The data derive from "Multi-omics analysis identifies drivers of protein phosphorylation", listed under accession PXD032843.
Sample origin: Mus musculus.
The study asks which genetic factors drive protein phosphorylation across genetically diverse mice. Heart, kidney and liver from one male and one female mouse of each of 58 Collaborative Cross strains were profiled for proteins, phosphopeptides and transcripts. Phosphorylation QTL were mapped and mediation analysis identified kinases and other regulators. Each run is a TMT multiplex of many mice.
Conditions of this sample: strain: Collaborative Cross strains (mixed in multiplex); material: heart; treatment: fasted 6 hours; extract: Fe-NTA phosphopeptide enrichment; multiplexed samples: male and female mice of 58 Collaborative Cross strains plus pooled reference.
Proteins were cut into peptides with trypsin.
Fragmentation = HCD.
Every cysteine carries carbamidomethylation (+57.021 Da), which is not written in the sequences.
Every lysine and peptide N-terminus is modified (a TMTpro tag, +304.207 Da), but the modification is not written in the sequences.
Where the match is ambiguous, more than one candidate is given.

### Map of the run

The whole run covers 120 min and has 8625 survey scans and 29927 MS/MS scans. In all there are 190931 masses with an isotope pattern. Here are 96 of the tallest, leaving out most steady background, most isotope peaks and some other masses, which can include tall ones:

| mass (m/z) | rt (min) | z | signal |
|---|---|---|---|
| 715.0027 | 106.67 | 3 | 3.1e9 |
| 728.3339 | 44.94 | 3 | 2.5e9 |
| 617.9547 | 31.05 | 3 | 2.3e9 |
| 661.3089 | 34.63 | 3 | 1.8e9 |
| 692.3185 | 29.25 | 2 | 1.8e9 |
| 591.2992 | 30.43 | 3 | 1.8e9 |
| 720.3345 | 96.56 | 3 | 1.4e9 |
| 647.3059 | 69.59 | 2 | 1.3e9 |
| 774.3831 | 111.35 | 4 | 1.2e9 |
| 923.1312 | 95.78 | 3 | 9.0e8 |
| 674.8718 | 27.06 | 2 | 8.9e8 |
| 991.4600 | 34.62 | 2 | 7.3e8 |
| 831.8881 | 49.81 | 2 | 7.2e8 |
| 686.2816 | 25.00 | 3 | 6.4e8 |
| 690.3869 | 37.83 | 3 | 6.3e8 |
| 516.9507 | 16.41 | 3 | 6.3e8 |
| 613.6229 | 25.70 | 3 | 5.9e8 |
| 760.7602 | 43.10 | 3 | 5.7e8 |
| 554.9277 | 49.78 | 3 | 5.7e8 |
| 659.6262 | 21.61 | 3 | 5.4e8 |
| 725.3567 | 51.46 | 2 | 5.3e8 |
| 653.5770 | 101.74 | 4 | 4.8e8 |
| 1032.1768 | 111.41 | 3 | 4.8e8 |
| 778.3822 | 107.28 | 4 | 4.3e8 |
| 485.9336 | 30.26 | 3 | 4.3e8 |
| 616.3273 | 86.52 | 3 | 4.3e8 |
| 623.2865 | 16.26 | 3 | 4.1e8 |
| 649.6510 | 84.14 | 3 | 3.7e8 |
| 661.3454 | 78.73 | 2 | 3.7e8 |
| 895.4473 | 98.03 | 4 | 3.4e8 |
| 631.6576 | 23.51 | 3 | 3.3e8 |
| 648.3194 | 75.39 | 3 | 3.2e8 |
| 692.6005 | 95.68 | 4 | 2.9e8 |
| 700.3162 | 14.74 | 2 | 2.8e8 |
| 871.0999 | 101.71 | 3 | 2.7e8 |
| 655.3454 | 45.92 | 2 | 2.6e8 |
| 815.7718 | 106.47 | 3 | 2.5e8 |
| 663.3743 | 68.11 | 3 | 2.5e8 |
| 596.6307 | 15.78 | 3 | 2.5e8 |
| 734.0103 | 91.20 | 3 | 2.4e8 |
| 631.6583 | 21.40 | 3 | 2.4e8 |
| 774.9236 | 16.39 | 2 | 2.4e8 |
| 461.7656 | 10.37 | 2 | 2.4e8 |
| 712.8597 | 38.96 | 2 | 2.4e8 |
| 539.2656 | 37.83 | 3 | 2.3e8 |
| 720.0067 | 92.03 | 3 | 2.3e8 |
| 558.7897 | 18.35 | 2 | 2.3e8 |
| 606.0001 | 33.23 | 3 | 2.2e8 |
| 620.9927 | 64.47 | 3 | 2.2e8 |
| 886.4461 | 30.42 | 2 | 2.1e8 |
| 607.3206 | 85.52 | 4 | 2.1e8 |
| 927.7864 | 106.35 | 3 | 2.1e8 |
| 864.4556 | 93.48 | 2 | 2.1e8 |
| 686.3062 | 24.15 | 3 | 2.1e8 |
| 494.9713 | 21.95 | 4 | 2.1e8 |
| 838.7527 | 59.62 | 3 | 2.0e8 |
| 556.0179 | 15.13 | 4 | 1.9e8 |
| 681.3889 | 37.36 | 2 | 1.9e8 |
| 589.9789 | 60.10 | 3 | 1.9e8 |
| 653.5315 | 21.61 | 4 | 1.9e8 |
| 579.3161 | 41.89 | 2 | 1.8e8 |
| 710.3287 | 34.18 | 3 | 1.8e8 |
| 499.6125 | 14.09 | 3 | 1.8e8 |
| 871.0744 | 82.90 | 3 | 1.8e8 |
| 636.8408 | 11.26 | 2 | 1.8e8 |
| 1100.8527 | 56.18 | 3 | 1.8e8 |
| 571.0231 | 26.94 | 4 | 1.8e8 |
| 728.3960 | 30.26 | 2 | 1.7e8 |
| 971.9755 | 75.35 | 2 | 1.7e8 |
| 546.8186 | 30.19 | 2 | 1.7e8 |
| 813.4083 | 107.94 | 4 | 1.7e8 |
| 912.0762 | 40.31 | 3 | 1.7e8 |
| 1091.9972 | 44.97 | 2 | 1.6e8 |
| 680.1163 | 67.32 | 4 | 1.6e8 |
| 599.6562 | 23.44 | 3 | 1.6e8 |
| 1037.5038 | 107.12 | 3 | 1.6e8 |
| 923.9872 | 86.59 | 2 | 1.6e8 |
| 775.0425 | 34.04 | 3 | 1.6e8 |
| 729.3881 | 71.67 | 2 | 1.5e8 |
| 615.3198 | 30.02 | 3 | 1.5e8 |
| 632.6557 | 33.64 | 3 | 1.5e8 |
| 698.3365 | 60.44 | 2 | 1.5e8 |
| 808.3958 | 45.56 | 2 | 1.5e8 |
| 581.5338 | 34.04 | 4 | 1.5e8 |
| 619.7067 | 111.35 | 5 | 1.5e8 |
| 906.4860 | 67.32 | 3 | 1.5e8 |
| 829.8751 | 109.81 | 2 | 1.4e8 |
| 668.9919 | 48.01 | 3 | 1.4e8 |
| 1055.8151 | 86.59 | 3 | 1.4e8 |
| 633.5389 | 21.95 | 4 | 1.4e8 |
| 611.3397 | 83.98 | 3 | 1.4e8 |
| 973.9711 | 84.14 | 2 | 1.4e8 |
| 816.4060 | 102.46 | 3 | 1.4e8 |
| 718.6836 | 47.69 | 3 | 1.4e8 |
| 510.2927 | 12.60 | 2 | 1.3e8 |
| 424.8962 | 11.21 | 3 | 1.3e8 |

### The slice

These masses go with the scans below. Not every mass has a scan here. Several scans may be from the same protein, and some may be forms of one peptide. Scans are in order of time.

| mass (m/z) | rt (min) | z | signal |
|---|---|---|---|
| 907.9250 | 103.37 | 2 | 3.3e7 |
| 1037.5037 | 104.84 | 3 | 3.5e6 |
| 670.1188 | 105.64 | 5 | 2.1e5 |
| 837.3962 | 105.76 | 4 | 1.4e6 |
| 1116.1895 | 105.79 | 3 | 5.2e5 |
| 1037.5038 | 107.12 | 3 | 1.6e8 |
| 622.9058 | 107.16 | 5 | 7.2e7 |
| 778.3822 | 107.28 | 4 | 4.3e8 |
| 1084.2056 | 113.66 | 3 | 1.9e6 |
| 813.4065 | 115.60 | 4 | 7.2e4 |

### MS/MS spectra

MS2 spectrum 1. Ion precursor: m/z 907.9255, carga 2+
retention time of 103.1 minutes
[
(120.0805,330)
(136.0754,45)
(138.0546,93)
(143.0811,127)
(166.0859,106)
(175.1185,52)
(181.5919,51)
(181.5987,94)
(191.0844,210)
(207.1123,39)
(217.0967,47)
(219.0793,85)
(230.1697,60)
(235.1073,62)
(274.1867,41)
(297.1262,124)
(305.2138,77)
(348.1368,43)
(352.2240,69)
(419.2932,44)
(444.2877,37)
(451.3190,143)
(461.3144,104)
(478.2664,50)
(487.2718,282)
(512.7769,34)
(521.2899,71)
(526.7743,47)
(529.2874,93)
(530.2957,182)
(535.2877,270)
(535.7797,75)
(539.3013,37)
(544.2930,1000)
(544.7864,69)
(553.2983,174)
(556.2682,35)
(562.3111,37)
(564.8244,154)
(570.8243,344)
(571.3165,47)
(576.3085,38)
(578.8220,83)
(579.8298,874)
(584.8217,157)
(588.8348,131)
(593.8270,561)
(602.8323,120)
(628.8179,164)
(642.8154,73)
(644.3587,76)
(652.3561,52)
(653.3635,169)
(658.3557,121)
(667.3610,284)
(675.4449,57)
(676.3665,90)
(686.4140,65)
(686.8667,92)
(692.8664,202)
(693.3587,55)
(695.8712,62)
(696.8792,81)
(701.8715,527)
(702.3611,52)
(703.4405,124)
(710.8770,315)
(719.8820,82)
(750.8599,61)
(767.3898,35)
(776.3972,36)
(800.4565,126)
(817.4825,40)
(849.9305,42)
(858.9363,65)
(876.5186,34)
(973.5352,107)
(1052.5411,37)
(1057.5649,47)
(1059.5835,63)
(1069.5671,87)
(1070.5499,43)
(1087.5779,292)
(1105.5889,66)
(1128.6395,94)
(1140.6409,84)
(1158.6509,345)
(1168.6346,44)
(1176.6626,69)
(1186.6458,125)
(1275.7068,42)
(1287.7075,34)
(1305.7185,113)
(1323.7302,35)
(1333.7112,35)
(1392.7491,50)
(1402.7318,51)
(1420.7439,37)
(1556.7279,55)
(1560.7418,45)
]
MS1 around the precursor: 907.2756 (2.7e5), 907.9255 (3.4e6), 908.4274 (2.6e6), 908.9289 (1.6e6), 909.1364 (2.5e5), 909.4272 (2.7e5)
Possible peptides:
  RIEGGSS[Phospho]NVFSMF (75%)
  RIEGGS[Phospho]SNVFSMF (25%)
Too few site-determining ions to place the modification firmly.
From: Myosin regulatory light chain 2, ventricular/cardiac muscle isoform (Myl2, P51667)
Annotated peaks for the first candidate: 544.2930: b8-H3PO4^2+; 593.8270: b9-H3PO4^2+; 120.0805: imm F; 710.8770: b11-H3PO4^2+; 1087.5779: b8-H3PO4; 667.3610: b10-H3PO4^2+; 487.2718: b7-H3PO4^2+; 800.4565: b5-NH3; 1186.6458: b9-H3PO4; 703.4405: b3; 297.1262: y2; 973.5352: b7-H3PO4; 166.0859: y1; 461.3144: b1; 305.2138: whole tag; 642.8154: b9^2+; 858.9363: precursor-H3PO4^2+; 686.4140: b3-NH3; 750.8599: b11-H2O^2+; 675.4449: a3; 817.4825: b5; 1420.7439: b11-H3PO4; 776.3972: b12-H3PO4^2+; 1333.7112: b10-H3PO4

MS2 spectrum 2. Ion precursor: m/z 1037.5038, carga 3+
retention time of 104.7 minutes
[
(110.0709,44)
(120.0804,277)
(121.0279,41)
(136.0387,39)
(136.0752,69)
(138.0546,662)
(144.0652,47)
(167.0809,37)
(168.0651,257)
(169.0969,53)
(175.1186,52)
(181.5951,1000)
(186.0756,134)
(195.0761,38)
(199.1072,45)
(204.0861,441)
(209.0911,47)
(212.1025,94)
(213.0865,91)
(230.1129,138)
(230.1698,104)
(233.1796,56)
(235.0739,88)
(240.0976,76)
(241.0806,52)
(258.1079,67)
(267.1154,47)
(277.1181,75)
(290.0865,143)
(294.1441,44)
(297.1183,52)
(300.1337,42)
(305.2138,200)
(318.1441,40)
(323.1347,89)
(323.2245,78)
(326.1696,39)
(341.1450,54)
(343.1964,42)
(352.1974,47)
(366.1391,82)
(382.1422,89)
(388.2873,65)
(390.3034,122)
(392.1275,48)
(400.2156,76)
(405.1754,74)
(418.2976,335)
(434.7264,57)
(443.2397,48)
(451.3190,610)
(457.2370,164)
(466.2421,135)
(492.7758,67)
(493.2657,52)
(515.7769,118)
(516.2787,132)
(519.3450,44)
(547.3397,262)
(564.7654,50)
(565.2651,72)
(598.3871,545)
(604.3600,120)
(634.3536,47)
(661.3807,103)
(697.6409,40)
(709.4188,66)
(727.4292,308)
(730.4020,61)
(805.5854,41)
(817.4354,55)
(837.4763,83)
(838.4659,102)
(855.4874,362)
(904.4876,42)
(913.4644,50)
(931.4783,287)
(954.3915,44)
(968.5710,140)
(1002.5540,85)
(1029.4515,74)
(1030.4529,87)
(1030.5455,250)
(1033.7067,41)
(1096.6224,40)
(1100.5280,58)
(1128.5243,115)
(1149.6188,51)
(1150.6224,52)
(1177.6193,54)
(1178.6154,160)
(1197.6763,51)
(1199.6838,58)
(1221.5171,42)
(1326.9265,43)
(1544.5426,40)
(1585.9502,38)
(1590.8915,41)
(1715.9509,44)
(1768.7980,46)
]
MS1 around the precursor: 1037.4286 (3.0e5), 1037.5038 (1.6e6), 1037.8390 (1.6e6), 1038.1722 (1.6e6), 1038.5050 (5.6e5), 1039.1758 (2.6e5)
Possible peptides:
  IEGGS[Phospho]SNVFSM[Oxidation]FEQTQIQEFK (55%)
  IEGGSS[Phospho]NVFSM[Oxidation]FEQTQIQEFK (40%)
Too few site-determining ions to place the modification firmly.
From: Myosin regulatory light chain 2, ventricular/cardiac muscle isoform (Myl2, P51667)
Annotated peaks for the first candidate: 451.3190: y1; 598.3871: y2; 855.4874: y4; 418.2976: b1; 727.4292: y3; 931.4783: b7-H3PO4; 120.0804: imm F; 547.3397: b2; 1030.5455: b8-H3PO4; 305.2138: whole tag; 968.5710: y5; 390.3034: a1; 604.3600: b3; 1128.5243: b8; 661.3807: b4; 838.4659: y4-NH3; 382.1422: int. FSM[Oxidation]; 1030.4529: b7 isotope; 837.4763: y4-H2O; 405.1754: int. FEQ; 1029.4515: b7; 709.4188: y3-H2O; 730.4020: b5-H3PO4; 1100.5280: a8; 817.4354: b6-H3PO4; 1177.6193: b9-H3PO4; 1197.6763: y7; 519.3450: a2; 343.1964: int. TQI; 1096.6224: y6

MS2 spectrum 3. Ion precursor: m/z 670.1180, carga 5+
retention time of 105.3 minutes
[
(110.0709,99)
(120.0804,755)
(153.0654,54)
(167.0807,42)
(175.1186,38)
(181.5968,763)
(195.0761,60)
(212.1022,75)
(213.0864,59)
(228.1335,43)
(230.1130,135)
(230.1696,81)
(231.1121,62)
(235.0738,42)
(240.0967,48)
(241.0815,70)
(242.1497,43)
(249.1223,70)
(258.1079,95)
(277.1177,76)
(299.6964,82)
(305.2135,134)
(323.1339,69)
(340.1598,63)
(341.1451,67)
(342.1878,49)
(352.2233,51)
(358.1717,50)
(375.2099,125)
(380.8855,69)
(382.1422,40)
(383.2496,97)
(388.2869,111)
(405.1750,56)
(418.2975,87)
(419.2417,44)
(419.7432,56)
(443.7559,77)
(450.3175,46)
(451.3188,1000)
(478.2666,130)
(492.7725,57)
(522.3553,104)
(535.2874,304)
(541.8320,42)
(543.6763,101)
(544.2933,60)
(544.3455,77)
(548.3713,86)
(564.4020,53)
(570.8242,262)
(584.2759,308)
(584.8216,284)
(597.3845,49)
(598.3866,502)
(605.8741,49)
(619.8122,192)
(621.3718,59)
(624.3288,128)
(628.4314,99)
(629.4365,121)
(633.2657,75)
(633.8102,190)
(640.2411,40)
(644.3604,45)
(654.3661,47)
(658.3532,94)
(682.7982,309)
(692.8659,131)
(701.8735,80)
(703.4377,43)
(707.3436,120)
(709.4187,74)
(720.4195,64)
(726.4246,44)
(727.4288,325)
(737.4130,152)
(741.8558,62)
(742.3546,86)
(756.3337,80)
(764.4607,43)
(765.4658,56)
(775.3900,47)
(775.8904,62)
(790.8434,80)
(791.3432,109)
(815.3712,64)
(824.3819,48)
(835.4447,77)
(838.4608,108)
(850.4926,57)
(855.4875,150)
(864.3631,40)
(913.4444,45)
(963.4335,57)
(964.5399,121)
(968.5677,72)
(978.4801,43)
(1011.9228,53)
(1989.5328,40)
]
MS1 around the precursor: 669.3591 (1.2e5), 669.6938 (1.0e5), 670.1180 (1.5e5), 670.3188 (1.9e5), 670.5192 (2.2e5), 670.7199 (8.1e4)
Possible peptides:
  RIEGGS[Phospho]S[Phospho]NVFSM[Oxidation]FEQTQIQEFK (99%)
From: Myosin regulatory light chain 2, ventricular/cardiac muscle isoform (Myl2, P51667)
Annotated peaks: 451.3188: y1; 120.0804: imm F; 598.3866: y2; 727.4288: y3; 682.7982: b9^2+; 584.2759: b8-H3PO4^2+; 633.8102: b9-H3PO4^2+; 855.4875: y4; 230.1130: int. QT; 305.2135: whole tag; 707.3436: b10-H3PO4^2+; 791.3432: b11-H2O^2+ isotope; 838.4608: y4-NH3; 258.1079: int. EQ; 299.6964: y2^2+; 756.3337: b10^2+; 790.8434: b11-H2O^2+; 443.7559: b6-H3PO4^2+; 277.1177: int. FE; 633.2657: b8^2+; 212.1022: int. QT-H2O; 709.4187: y3-H2O; 968.5677: y5; 249.1223: int. FE-CO; 340.1598: int. QTQ-H2O; 405.1750: int. FEQ; 352.2233: b3^2+; 358.1717: int. QTQ; 240.0967: int. EQ-H2O; 824.3819: b12-H3PO4^2+; 654.3661: y8-H2O^2+; 419.2417: y4-H2O^2+; 703.4377: b3; 242.1497: int. QI; 235.0738: int. SM[Oxidation]; 864.3631: b12-H2O^2+; 382.1422: int. FSM[Oxidation]

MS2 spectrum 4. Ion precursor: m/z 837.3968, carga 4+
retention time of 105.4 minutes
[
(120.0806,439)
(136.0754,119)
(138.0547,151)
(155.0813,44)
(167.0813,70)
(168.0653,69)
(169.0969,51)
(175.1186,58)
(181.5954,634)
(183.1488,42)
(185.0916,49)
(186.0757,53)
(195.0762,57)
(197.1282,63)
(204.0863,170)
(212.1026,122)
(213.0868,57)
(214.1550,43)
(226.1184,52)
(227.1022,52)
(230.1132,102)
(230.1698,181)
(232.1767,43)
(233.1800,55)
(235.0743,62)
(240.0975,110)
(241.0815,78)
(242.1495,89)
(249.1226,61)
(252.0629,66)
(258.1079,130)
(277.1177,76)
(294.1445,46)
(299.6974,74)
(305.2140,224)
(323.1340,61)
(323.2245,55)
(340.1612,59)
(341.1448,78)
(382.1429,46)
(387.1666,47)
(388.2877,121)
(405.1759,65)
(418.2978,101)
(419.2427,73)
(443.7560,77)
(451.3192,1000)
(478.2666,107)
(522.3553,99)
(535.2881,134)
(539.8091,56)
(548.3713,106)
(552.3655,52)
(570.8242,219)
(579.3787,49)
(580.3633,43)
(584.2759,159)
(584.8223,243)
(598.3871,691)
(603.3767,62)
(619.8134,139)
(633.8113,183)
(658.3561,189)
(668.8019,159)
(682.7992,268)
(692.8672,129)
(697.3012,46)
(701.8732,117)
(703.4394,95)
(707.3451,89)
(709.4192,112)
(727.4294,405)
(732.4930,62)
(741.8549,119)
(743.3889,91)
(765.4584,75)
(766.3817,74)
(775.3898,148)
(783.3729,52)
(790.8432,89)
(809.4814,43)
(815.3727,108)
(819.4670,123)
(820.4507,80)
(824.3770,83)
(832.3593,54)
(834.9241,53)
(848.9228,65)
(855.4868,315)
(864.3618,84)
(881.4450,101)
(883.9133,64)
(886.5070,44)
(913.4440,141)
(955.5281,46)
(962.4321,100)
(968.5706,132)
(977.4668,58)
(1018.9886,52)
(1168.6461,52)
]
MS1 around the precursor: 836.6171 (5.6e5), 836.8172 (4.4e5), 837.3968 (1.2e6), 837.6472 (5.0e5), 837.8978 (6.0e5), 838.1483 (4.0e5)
The same neutral mass as scan 3, at another charge and at about the same time. Recurring here: scan 3's b3, b9^2+, y1, y2, y2^2+, y3, y4 and y5.
Possible peptides:
  RIEGGS[Phospho]S[Phospho]NVFSM[Oxidation]FEQTQIQEFK (99%)
From: Myosin regulatory light chain 2, ventricular/cardiac muscle isoform (Myl2, P51667)
Annotated peaks: 451.3192: y1; 598.3871: y2; 120.0806: imm F; 727.4294: y3; 855.4868: y4; 682.7992: b9^2+; 305.2140: whole tag; 633.8113: b9-H3PO4^2+; 584.2759: b8-H3PO4^2+; 968.5706: y5; 709.4192: y3-H2O; 962.4321: b14-H3PO4^2+; 703.4394: b3; 707.3451: b10-H3PO4^2+; 790.8432: b11-H2O^2+; 864.3618: b12-H2O^2+; 824.3770: b12-H3PO4^2+; 443.7560: b6-H3PO4^2+; 299.6974: y2^2+; 419.2427: y4-H2O^2+; 405.1759: int. FEQ; 539.8091: y6-H2O^2+; 387.1666: int. FEQ-H2O; 382.1429: int. FSM[Oxidation]; 886.5070: b6-H3PO4

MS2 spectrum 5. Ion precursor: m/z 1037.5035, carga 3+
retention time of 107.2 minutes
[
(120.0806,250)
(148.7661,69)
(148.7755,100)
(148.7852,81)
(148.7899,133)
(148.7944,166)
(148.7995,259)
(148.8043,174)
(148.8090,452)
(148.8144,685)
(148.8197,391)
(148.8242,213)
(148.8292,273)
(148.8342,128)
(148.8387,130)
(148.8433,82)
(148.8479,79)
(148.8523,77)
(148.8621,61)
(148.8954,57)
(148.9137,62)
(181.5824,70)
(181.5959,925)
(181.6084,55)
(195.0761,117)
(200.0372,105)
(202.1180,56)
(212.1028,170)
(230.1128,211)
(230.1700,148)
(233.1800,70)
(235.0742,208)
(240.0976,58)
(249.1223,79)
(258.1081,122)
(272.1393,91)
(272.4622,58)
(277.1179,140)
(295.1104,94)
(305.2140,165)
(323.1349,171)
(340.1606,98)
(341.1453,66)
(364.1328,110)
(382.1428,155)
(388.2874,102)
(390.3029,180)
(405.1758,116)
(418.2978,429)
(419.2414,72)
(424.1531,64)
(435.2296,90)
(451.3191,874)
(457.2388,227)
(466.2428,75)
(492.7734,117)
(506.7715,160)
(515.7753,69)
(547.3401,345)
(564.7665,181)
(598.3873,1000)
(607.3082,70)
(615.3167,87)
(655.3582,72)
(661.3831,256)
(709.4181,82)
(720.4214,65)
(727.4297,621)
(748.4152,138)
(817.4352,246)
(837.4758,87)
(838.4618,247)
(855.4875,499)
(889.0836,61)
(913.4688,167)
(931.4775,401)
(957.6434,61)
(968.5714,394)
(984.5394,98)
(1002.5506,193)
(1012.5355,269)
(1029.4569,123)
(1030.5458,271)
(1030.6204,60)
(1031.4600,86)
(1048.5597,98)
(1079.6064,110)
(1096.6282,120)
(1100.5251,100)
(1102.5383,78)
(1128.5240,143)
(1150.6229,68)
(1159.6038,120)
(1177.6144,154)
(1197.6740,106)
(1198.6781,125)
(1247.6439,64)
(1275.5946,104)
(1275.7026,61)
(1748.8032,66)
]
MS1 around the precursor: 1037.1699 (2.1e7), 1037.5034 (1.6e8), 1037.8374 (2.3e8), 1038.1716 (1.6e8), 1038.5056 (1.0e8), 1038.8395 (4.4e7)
Against scan 3, the neutral mass is about 236.06 Da lighter. Shared peaks include that scan's y1, y2, y3, y4 and y5.
Possible peptides:
  IEGGSS[Phospho]NVFSM[Oxidation]FEQTQIQEFK (95%)
From: Myosin regulatory light chain 2, ventricular/cardiac muscle isoform (Myl2, P51667)
Annotated peaks: 598.3873: y2; 451.3191: y1; 727.4297: y3; 855.4875: y4; 418.2978: b1; 931.4775: b7-H3PO4; 968.5714: y5; 547.3401: b2; 1030.5458: b8-H3PO4; 661.3831: b4; 120.0806: imm F; 838.4618: y4-NH3; 817.4352: b6-H3PO4; 230.1128: int. QT; 235.0742: int. SM[Oxidation]; 390.3029: a1; 212.1028: int. QT-H2O; 305.2140: whole tag; 382.1428: int. FSM[Oxidation]; 1177.6144: b9-H3PO4; 1128.5240: b8; 277.1179: int. FE; 748.4152: b5; 1198.6781: y7 isotope; 1029.4569: b7; 258.1081: int. EQ; 1096.6282: y6; 405.1758: int. FEQ; 1079.6064: y6-NH3; 364.1328: int. FSM[Oxidation]-H2O; 1197.6740: y7; 1275.5946: b9; 1100.5251: a8; 295.1104: int. M[Oxidation]F; 837.4758: y4-H2O; 709.4181: y3-H2O; 249.1223: int. FE-CO; 419.2414: y4-H2O^2+; 720.4214: a5; 424.1531: int. M[Oxidation]FE; 240.0976: int. EQ-H2O; 202.1180: int. QT-CO

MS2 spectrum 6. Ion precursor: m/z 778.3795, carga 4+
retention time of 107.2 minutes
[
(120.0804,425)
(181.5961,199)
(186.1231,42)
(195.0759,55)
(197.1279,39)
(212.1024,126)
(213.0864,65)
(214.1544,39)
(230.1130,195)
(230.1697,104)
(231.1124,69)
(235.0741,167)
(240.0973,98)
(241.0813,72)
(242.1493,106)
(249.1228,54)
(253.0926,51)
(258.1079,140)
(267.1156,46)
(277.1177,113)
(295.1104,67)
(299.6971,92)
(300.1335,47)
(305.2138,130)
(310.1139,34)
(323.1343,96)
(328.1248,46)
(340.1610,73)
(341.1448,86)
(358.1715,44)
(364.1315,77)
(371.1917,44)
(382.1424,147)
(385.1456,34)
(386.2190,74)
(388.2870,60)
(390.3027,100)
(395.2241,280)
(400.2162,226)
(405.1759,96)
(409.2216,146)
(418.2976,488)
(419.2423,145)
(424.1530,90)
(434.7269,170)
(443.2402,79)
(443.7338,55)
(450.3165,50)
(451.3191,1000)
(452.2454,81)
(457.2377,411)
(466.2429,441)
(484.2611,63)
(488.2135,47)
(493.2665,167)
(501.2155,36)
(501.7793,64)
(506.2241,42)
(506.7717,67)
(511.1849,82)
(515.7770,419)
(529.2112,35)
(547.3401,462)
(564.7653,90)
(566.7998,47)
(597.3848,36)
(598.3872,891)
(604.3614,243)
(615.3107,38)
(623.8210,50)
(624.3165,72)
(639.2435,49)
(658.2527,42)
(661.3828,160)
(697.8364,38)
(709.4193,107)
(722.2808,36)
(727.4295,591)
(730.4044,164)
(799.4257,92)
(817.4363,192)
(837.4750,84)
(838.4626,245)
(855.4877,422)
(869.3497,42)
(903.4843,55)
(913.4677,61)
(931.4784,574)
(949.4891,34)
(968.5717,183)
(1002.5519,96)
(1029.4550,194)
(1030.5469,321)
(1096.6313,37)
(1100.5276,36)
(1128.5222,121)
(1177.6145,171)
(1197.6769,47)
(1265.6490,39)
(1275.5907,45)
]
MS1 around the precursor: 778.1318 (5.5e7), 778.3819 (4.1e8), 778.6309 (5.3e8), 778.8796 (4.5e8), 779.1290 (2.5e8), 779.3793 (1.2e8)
The same neutral mass as scan 5, in a different charge state and at about the same time. A modification may sit on another residue here, which would move the fragments between the two sites. Recurring here: scan 5's b9, y1, y2, y3, y4, y5, y6 and y7.
Possible peptides:
  IEGGS[Phospho]SNVFSM[Oxidation]FEQTQIQEFK (80%)
  IEGGSS[Phospho]NVFSM[Oxidation]FEQTQIQEFK (15%)
Too few site-determining ions to place the modification firmly.
From: Myosin regulatory light chain 2, ventricular/cardiac muscle isoform (Myl2, P51667)
Annotated peaks for the first candidate: 451.3191: y1; 598.3872: y2; 727.4295: y3; 931.4784: b7-H3PO4; 418.2976: b1; 547.3401: b2; 120.0804: imm F; 855.4877: y4; 1030.5469: b8-H3PO4; 838.4626: y4-NH3; 604.3614: b3; 230.1130: int. QT; 1029.4550: b7; 817.4363: b6-H3PO4; 968.5717: y5; 1177.6145: b9-H3PO4; 235.0741: int. SM[Oxidation]; 730.4044: b5-H3PO4; 661.3828: b4; 382.1424: int. FSM[Oxidation]; 419.2423: y4-H2O^2+; 258.1079: int. EQ; 305.2138: whole tag; 212.1024: int. QT-H2O; 1128.5222: b8; 277.1177: int. FE; 709.4193: y3-H2O; 242.1493: int. QI; 390.3027: a1; 240.0973: int. EQ-H2O; 405.1759: int. FEQ; 299.6971: y2^2+; 424.1530: int. M[Oxidation]FE; 837.4750: y4-H2O; 511.1849: int. SM[Oxidation]FE; 364.1315: int. FSM[Oxidation]-H2O; 340.1610: int. QTQ-H2O; 295.1104: int. M[Oxidation]F; 249.1228: int. FE-CO; 1197.6769: y7; 267.1156: int. M[Oxidation]F-CO; 1275.5907: b9; 371.1917: int. IQE; 358.1715: int. QTQ; 506.2241: int. FEQT; 214.1544: int. QI-CO; 1096.6313: y6; 1100.5276: a8; 529.2112: int. FSM[Oxidation]F

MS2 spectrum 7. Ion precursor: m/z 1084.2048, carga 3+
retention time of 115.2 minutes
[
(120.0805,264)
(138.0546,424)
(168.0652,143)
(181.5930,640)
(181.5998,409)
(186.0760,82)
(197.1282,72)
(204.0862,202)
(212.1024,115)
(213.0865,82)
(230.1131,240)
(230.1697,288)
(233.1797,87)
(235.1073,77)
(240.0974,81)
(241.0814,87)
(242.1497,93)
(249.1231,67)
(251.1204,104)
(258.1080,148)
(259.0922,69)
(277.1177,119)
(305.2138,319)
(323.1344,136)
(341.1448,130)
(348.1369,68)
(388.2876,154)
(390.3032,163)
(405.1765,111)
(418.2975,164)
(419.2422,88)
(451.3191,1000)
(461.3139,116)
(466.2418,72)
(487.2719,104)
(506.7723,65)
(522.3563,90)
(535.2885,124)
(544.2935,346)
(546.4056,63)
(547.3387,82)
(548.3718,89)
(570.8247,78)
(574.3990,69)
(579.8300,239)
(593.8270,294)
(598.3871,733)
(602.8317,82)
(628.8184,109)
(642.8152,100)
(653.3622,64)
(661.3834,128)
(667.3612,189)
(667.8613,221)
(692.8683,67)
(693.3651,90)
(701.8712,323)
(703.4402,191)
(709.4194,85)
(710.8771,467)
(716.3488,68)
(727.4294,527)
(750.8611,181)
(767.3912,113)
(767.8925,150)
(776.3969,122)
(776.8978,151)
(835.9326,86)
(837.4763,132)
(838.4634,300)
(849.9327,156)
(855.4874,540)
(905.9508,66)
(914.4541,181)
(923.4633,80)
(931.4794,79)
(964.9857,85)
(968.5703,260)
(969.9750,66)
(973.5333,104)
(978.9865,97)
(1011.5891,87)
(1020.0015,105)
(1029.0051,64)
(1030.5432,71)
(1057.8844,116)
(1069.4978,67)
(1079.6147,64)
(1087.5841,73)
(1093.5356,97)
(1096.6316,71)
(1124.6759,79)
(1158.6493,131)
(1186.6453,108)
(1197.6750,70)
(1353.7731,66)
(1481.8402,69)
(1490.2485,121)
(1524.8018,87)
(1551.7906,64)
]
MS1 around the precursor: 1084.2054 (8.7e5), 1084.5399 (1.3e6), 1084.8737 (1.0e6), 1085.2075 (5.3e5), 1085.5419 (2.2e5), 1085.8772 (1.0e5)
Against scan 3, this peptide measures about 95.96 Da lighter. Recurring here: scan 3's b3, y1, y2, y3, y4 and y5.
Possible peptides:
  RIEGGSS[Phospho]NVFSMFEQTQIQEFK (70%)
  RIEGGS[Phospho]SNVFSMFEQTQIQEFK (30%)
Too few site-determining ions to place the modification firmly.
From: Myosin regulatory light chain 2, ventricular/cardiac muscle isoform (Myl2, P51667)
Annotated peaks for the first candidate: 451.3191: y1; 598.3871: y2; 855.4874: y4; 727.4294: y3; 710.8771: b11-H3PO4^2+; 544.2935: b8-H3PO4^2+; 305.2138: whole tag; 838.4634: y4-NH3; 593.8270: b9-H3PO4^2+; 120.0805: imm F; 968.5703: y5; 230.1131: int. QT; 667.8613: b10-H3PO4^2+ isotope; 703.4402: b3; 667.3612: b10-H3PO4^2+; 914.4541: b14-H3PO4^2+; 750.8611: b11-H2O^2+; 849.9327: b13-H3PO4^2+; 776.8978: b12-H3PO4^2+ isotope; 258.1080: int. EQ; 837.4763: y4-H2O; 776.3969: b12-H3PO4^2+; 277.1177: int. FE; 461.3139: b1; 212.1024: int. QT-H2O; 405.1765: int. FEQ; 1186.6453: b9-H3PO4; 973.5333: b7-H3PO4; 487.2719: b7-H3PO4^2+; 642.8152: b9^2+; 242.1497: int. QI; 419.2422: y4-H2O^2+; 709.4194: y3-H2O; 240.0974: int. EQ-H2O; 235.1073: int. FS; 1087.5841: b8-H3PO4; 1096.6316: y6; 1197.6750: y7; 574.3990: b2; 716.3488: b10^2+; 249.1231: int. FE-CO; 1551.7906: b12-H3PO4; 1029.0051: b16-H3PO4^2+; 546.4056: a2

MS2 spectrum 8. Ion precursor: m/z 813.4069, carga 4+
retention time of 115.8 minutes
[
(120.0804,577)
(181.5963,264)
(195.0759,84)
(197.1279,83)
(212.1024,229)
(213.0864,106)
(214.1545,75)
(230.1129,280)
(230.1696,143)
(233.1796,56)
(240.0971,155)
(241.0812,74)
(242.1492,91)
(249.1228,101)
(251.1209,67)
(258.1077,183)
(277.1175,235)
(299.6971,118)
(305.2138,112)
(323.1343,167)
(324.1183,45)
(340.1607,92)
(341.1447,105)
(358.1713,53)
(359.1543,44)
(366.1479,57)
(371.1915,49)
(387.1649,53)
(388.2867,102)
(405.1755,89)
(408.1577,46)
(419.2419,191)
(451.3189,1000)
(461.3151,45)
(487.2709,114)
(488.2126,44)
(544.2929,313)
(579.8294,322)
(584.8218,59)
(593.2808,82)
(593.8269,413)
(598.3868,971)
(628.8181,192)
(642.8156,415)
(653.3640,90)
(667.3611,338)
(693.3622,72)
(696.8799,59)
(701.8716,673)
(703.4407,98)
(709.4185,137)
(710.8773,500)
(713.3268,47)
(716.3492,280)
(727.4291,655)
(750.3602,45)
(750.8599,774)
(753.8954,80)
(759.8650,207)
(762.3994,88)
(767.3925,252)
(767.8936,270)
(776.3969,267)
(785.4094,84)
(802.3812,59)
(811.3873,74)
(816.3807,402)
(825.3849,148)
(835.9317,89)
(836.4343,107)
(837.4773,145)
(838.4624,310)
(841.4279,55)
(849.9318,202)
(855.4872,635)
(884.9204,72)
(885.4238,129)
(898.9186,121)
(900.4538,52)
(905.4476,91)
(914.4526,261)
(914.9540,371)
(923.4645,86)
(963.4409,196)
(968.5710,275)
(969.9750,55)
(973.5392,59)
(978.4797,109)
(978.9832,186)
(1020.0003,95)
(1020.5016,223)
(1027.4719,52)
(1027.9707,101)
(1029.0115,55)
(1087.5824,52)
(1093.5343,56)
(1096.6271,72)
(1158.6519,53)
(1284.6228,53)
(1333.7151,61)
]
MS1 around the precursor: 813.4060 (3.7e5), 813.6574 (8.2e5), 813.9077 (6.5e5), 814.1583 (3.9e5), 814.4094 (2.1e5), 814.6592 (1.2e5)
Relative to scan 3, the neutral mass is about 95.96 Da lighter. Recurring here: that scan's b3, y1, y2, y2^2+, y3, y4 and y5.
Possible peptides:
  RIEGGSS[Phospho]NVFSMFEQTQIQEFK (50%)
  RIEGGS[Phospho]SNVFSMFEQTQIQEFK (50%)
Too few site-determining ions to place the modification firmly.
From: Myosin regulatory light chain 2, ventricular/cardiac muscle isoform (Myl2, P51667)
Annotated peaks for the first candidate: 451.3189: y1; 598.3868: y2; 750.8599: b11-H2O^2+; 727.4291: y3; 855.4872: y4; 120.0804: imm F; 710.8773: b11-H3PO4^2+; 642.8156: b9^2+; 593.8269: b9-H3PO4^2+; 816.3807: b12-H2O^2+; 914.9540: b14-H3PO4^2+ isotope; 667.3611: b10-H3PO4^2+; 544.2929: b8-H3PO4^2+; 838.4624: y4-NH3; 230.1129: int. QT; 716.3492: b10^2+; 968.5710: y5; 776.3969: b12-H3PO4^2+; 914.4526: b14-H3PO4^2+; 277.1175: int. FE; 212.1024: int. QT-H2O; 759.8650: b11^2+; 849.9318: b13-H3PO4^2+; 963.4409: b14^2+; 419.2419: y4-H2O^2+; 978.9832: b15-H3PO4^2+ isotope; 258.1077: int. EQ; 240.0971: int. EQ-H2O; 825.3849: b12^2+; 837.4773: y4-H2O; 709.4185: y3-H2O; 898.9186: b13^2+; 299.6971: y2^2+; 487.2709: b7-H3PO4^2+; 305.2138: whole tag; 978.4797: b15-H3PO4^2+; 341.1447: int. EQT-H2O; 249.1228: int. FE-CO; 1027.9707: b15^2+ isotope; 703.4407: b3; 340.1607: int. QTQ-H2O; 242.1492: int. QI; 405.1755: int. FEQ; 593.2808: b8^2+; 214.1545: int. QI-CO; 1096.6271: y6; 1333.7151: b10-H3PO4; 973.5392: b7-H3PO4; 366.1479: int. FSM; 1029.0115: b16-H3PO4^2+; 358.1713: int. QTQ; 387.1649: int. FEQ-H2O; 1284.6228: b9; 1027.4719: b15^2+; 1087.5824: b8-H3PO4; 371.1915: int. IQE; 408.1577: int. MFE; 461.3151: b1; 359.1543: int. EQT

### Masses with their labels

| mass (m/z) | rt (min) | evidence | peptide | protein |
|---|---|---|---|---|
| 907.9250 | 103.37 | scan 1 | RIEGGSS[Phospho]NVFSMF (site uncertain) | Myl2 |
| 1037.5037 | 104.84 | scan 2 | IEGGS[Phospho]SNVFSM[Oxidation]FEQTQIQEFK (site uncertain) | Myl2 |
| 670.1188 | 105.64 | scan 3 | RIEGGS[Phospho]S[Phospho]NVFSM[Oxidation]FEQTQIQEFK | Myl2 |
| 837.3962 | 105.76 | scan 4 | RIEGGS[Phospho]S[Phospho]NVFSM[Oxidation]FEQTQIQEFK | Myl2 |
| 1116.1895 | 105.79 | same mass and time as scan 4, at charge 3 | RIEGGS[Phospho]S[Phospho]NVFSM[Oxidation]FEQTQIQEFK | Myl2 |
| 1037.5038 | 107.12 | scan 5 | IEGGSS[Phospho]NVFSM[Oxidation]FEQTQIQEFK | Myl2 |
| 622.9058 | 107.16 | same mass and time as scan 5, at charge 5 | IEGGSS[Phospho]NVFSM[Oxidation]FEQTQIQEFK | Myl2 |
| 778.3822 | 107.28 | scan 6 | IEGGS[Phospho]SNVFSM[Oxidation]FEQTQIQEFK (site uncertain) | Myl2 |
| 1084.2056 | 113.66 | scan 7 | RIEGGSS[Phospho]NVFSMFEQTQIQEFK (site uncertain) | Myl2 |
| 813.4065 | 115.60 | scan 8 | RIEGGSS[Phospho]NVFSMFEQTQIQEFK (site uncertain) | Myl2 |

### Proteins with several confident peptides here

- Scans 1, 2, 3, 4, 5, 6, 7 and 8: 3 peptides of Myosin regulatory light chain 2, ventricular/cardiac muscle isoform (Myl2, P51667). These scans cover residues 9-30 of its 166 residues.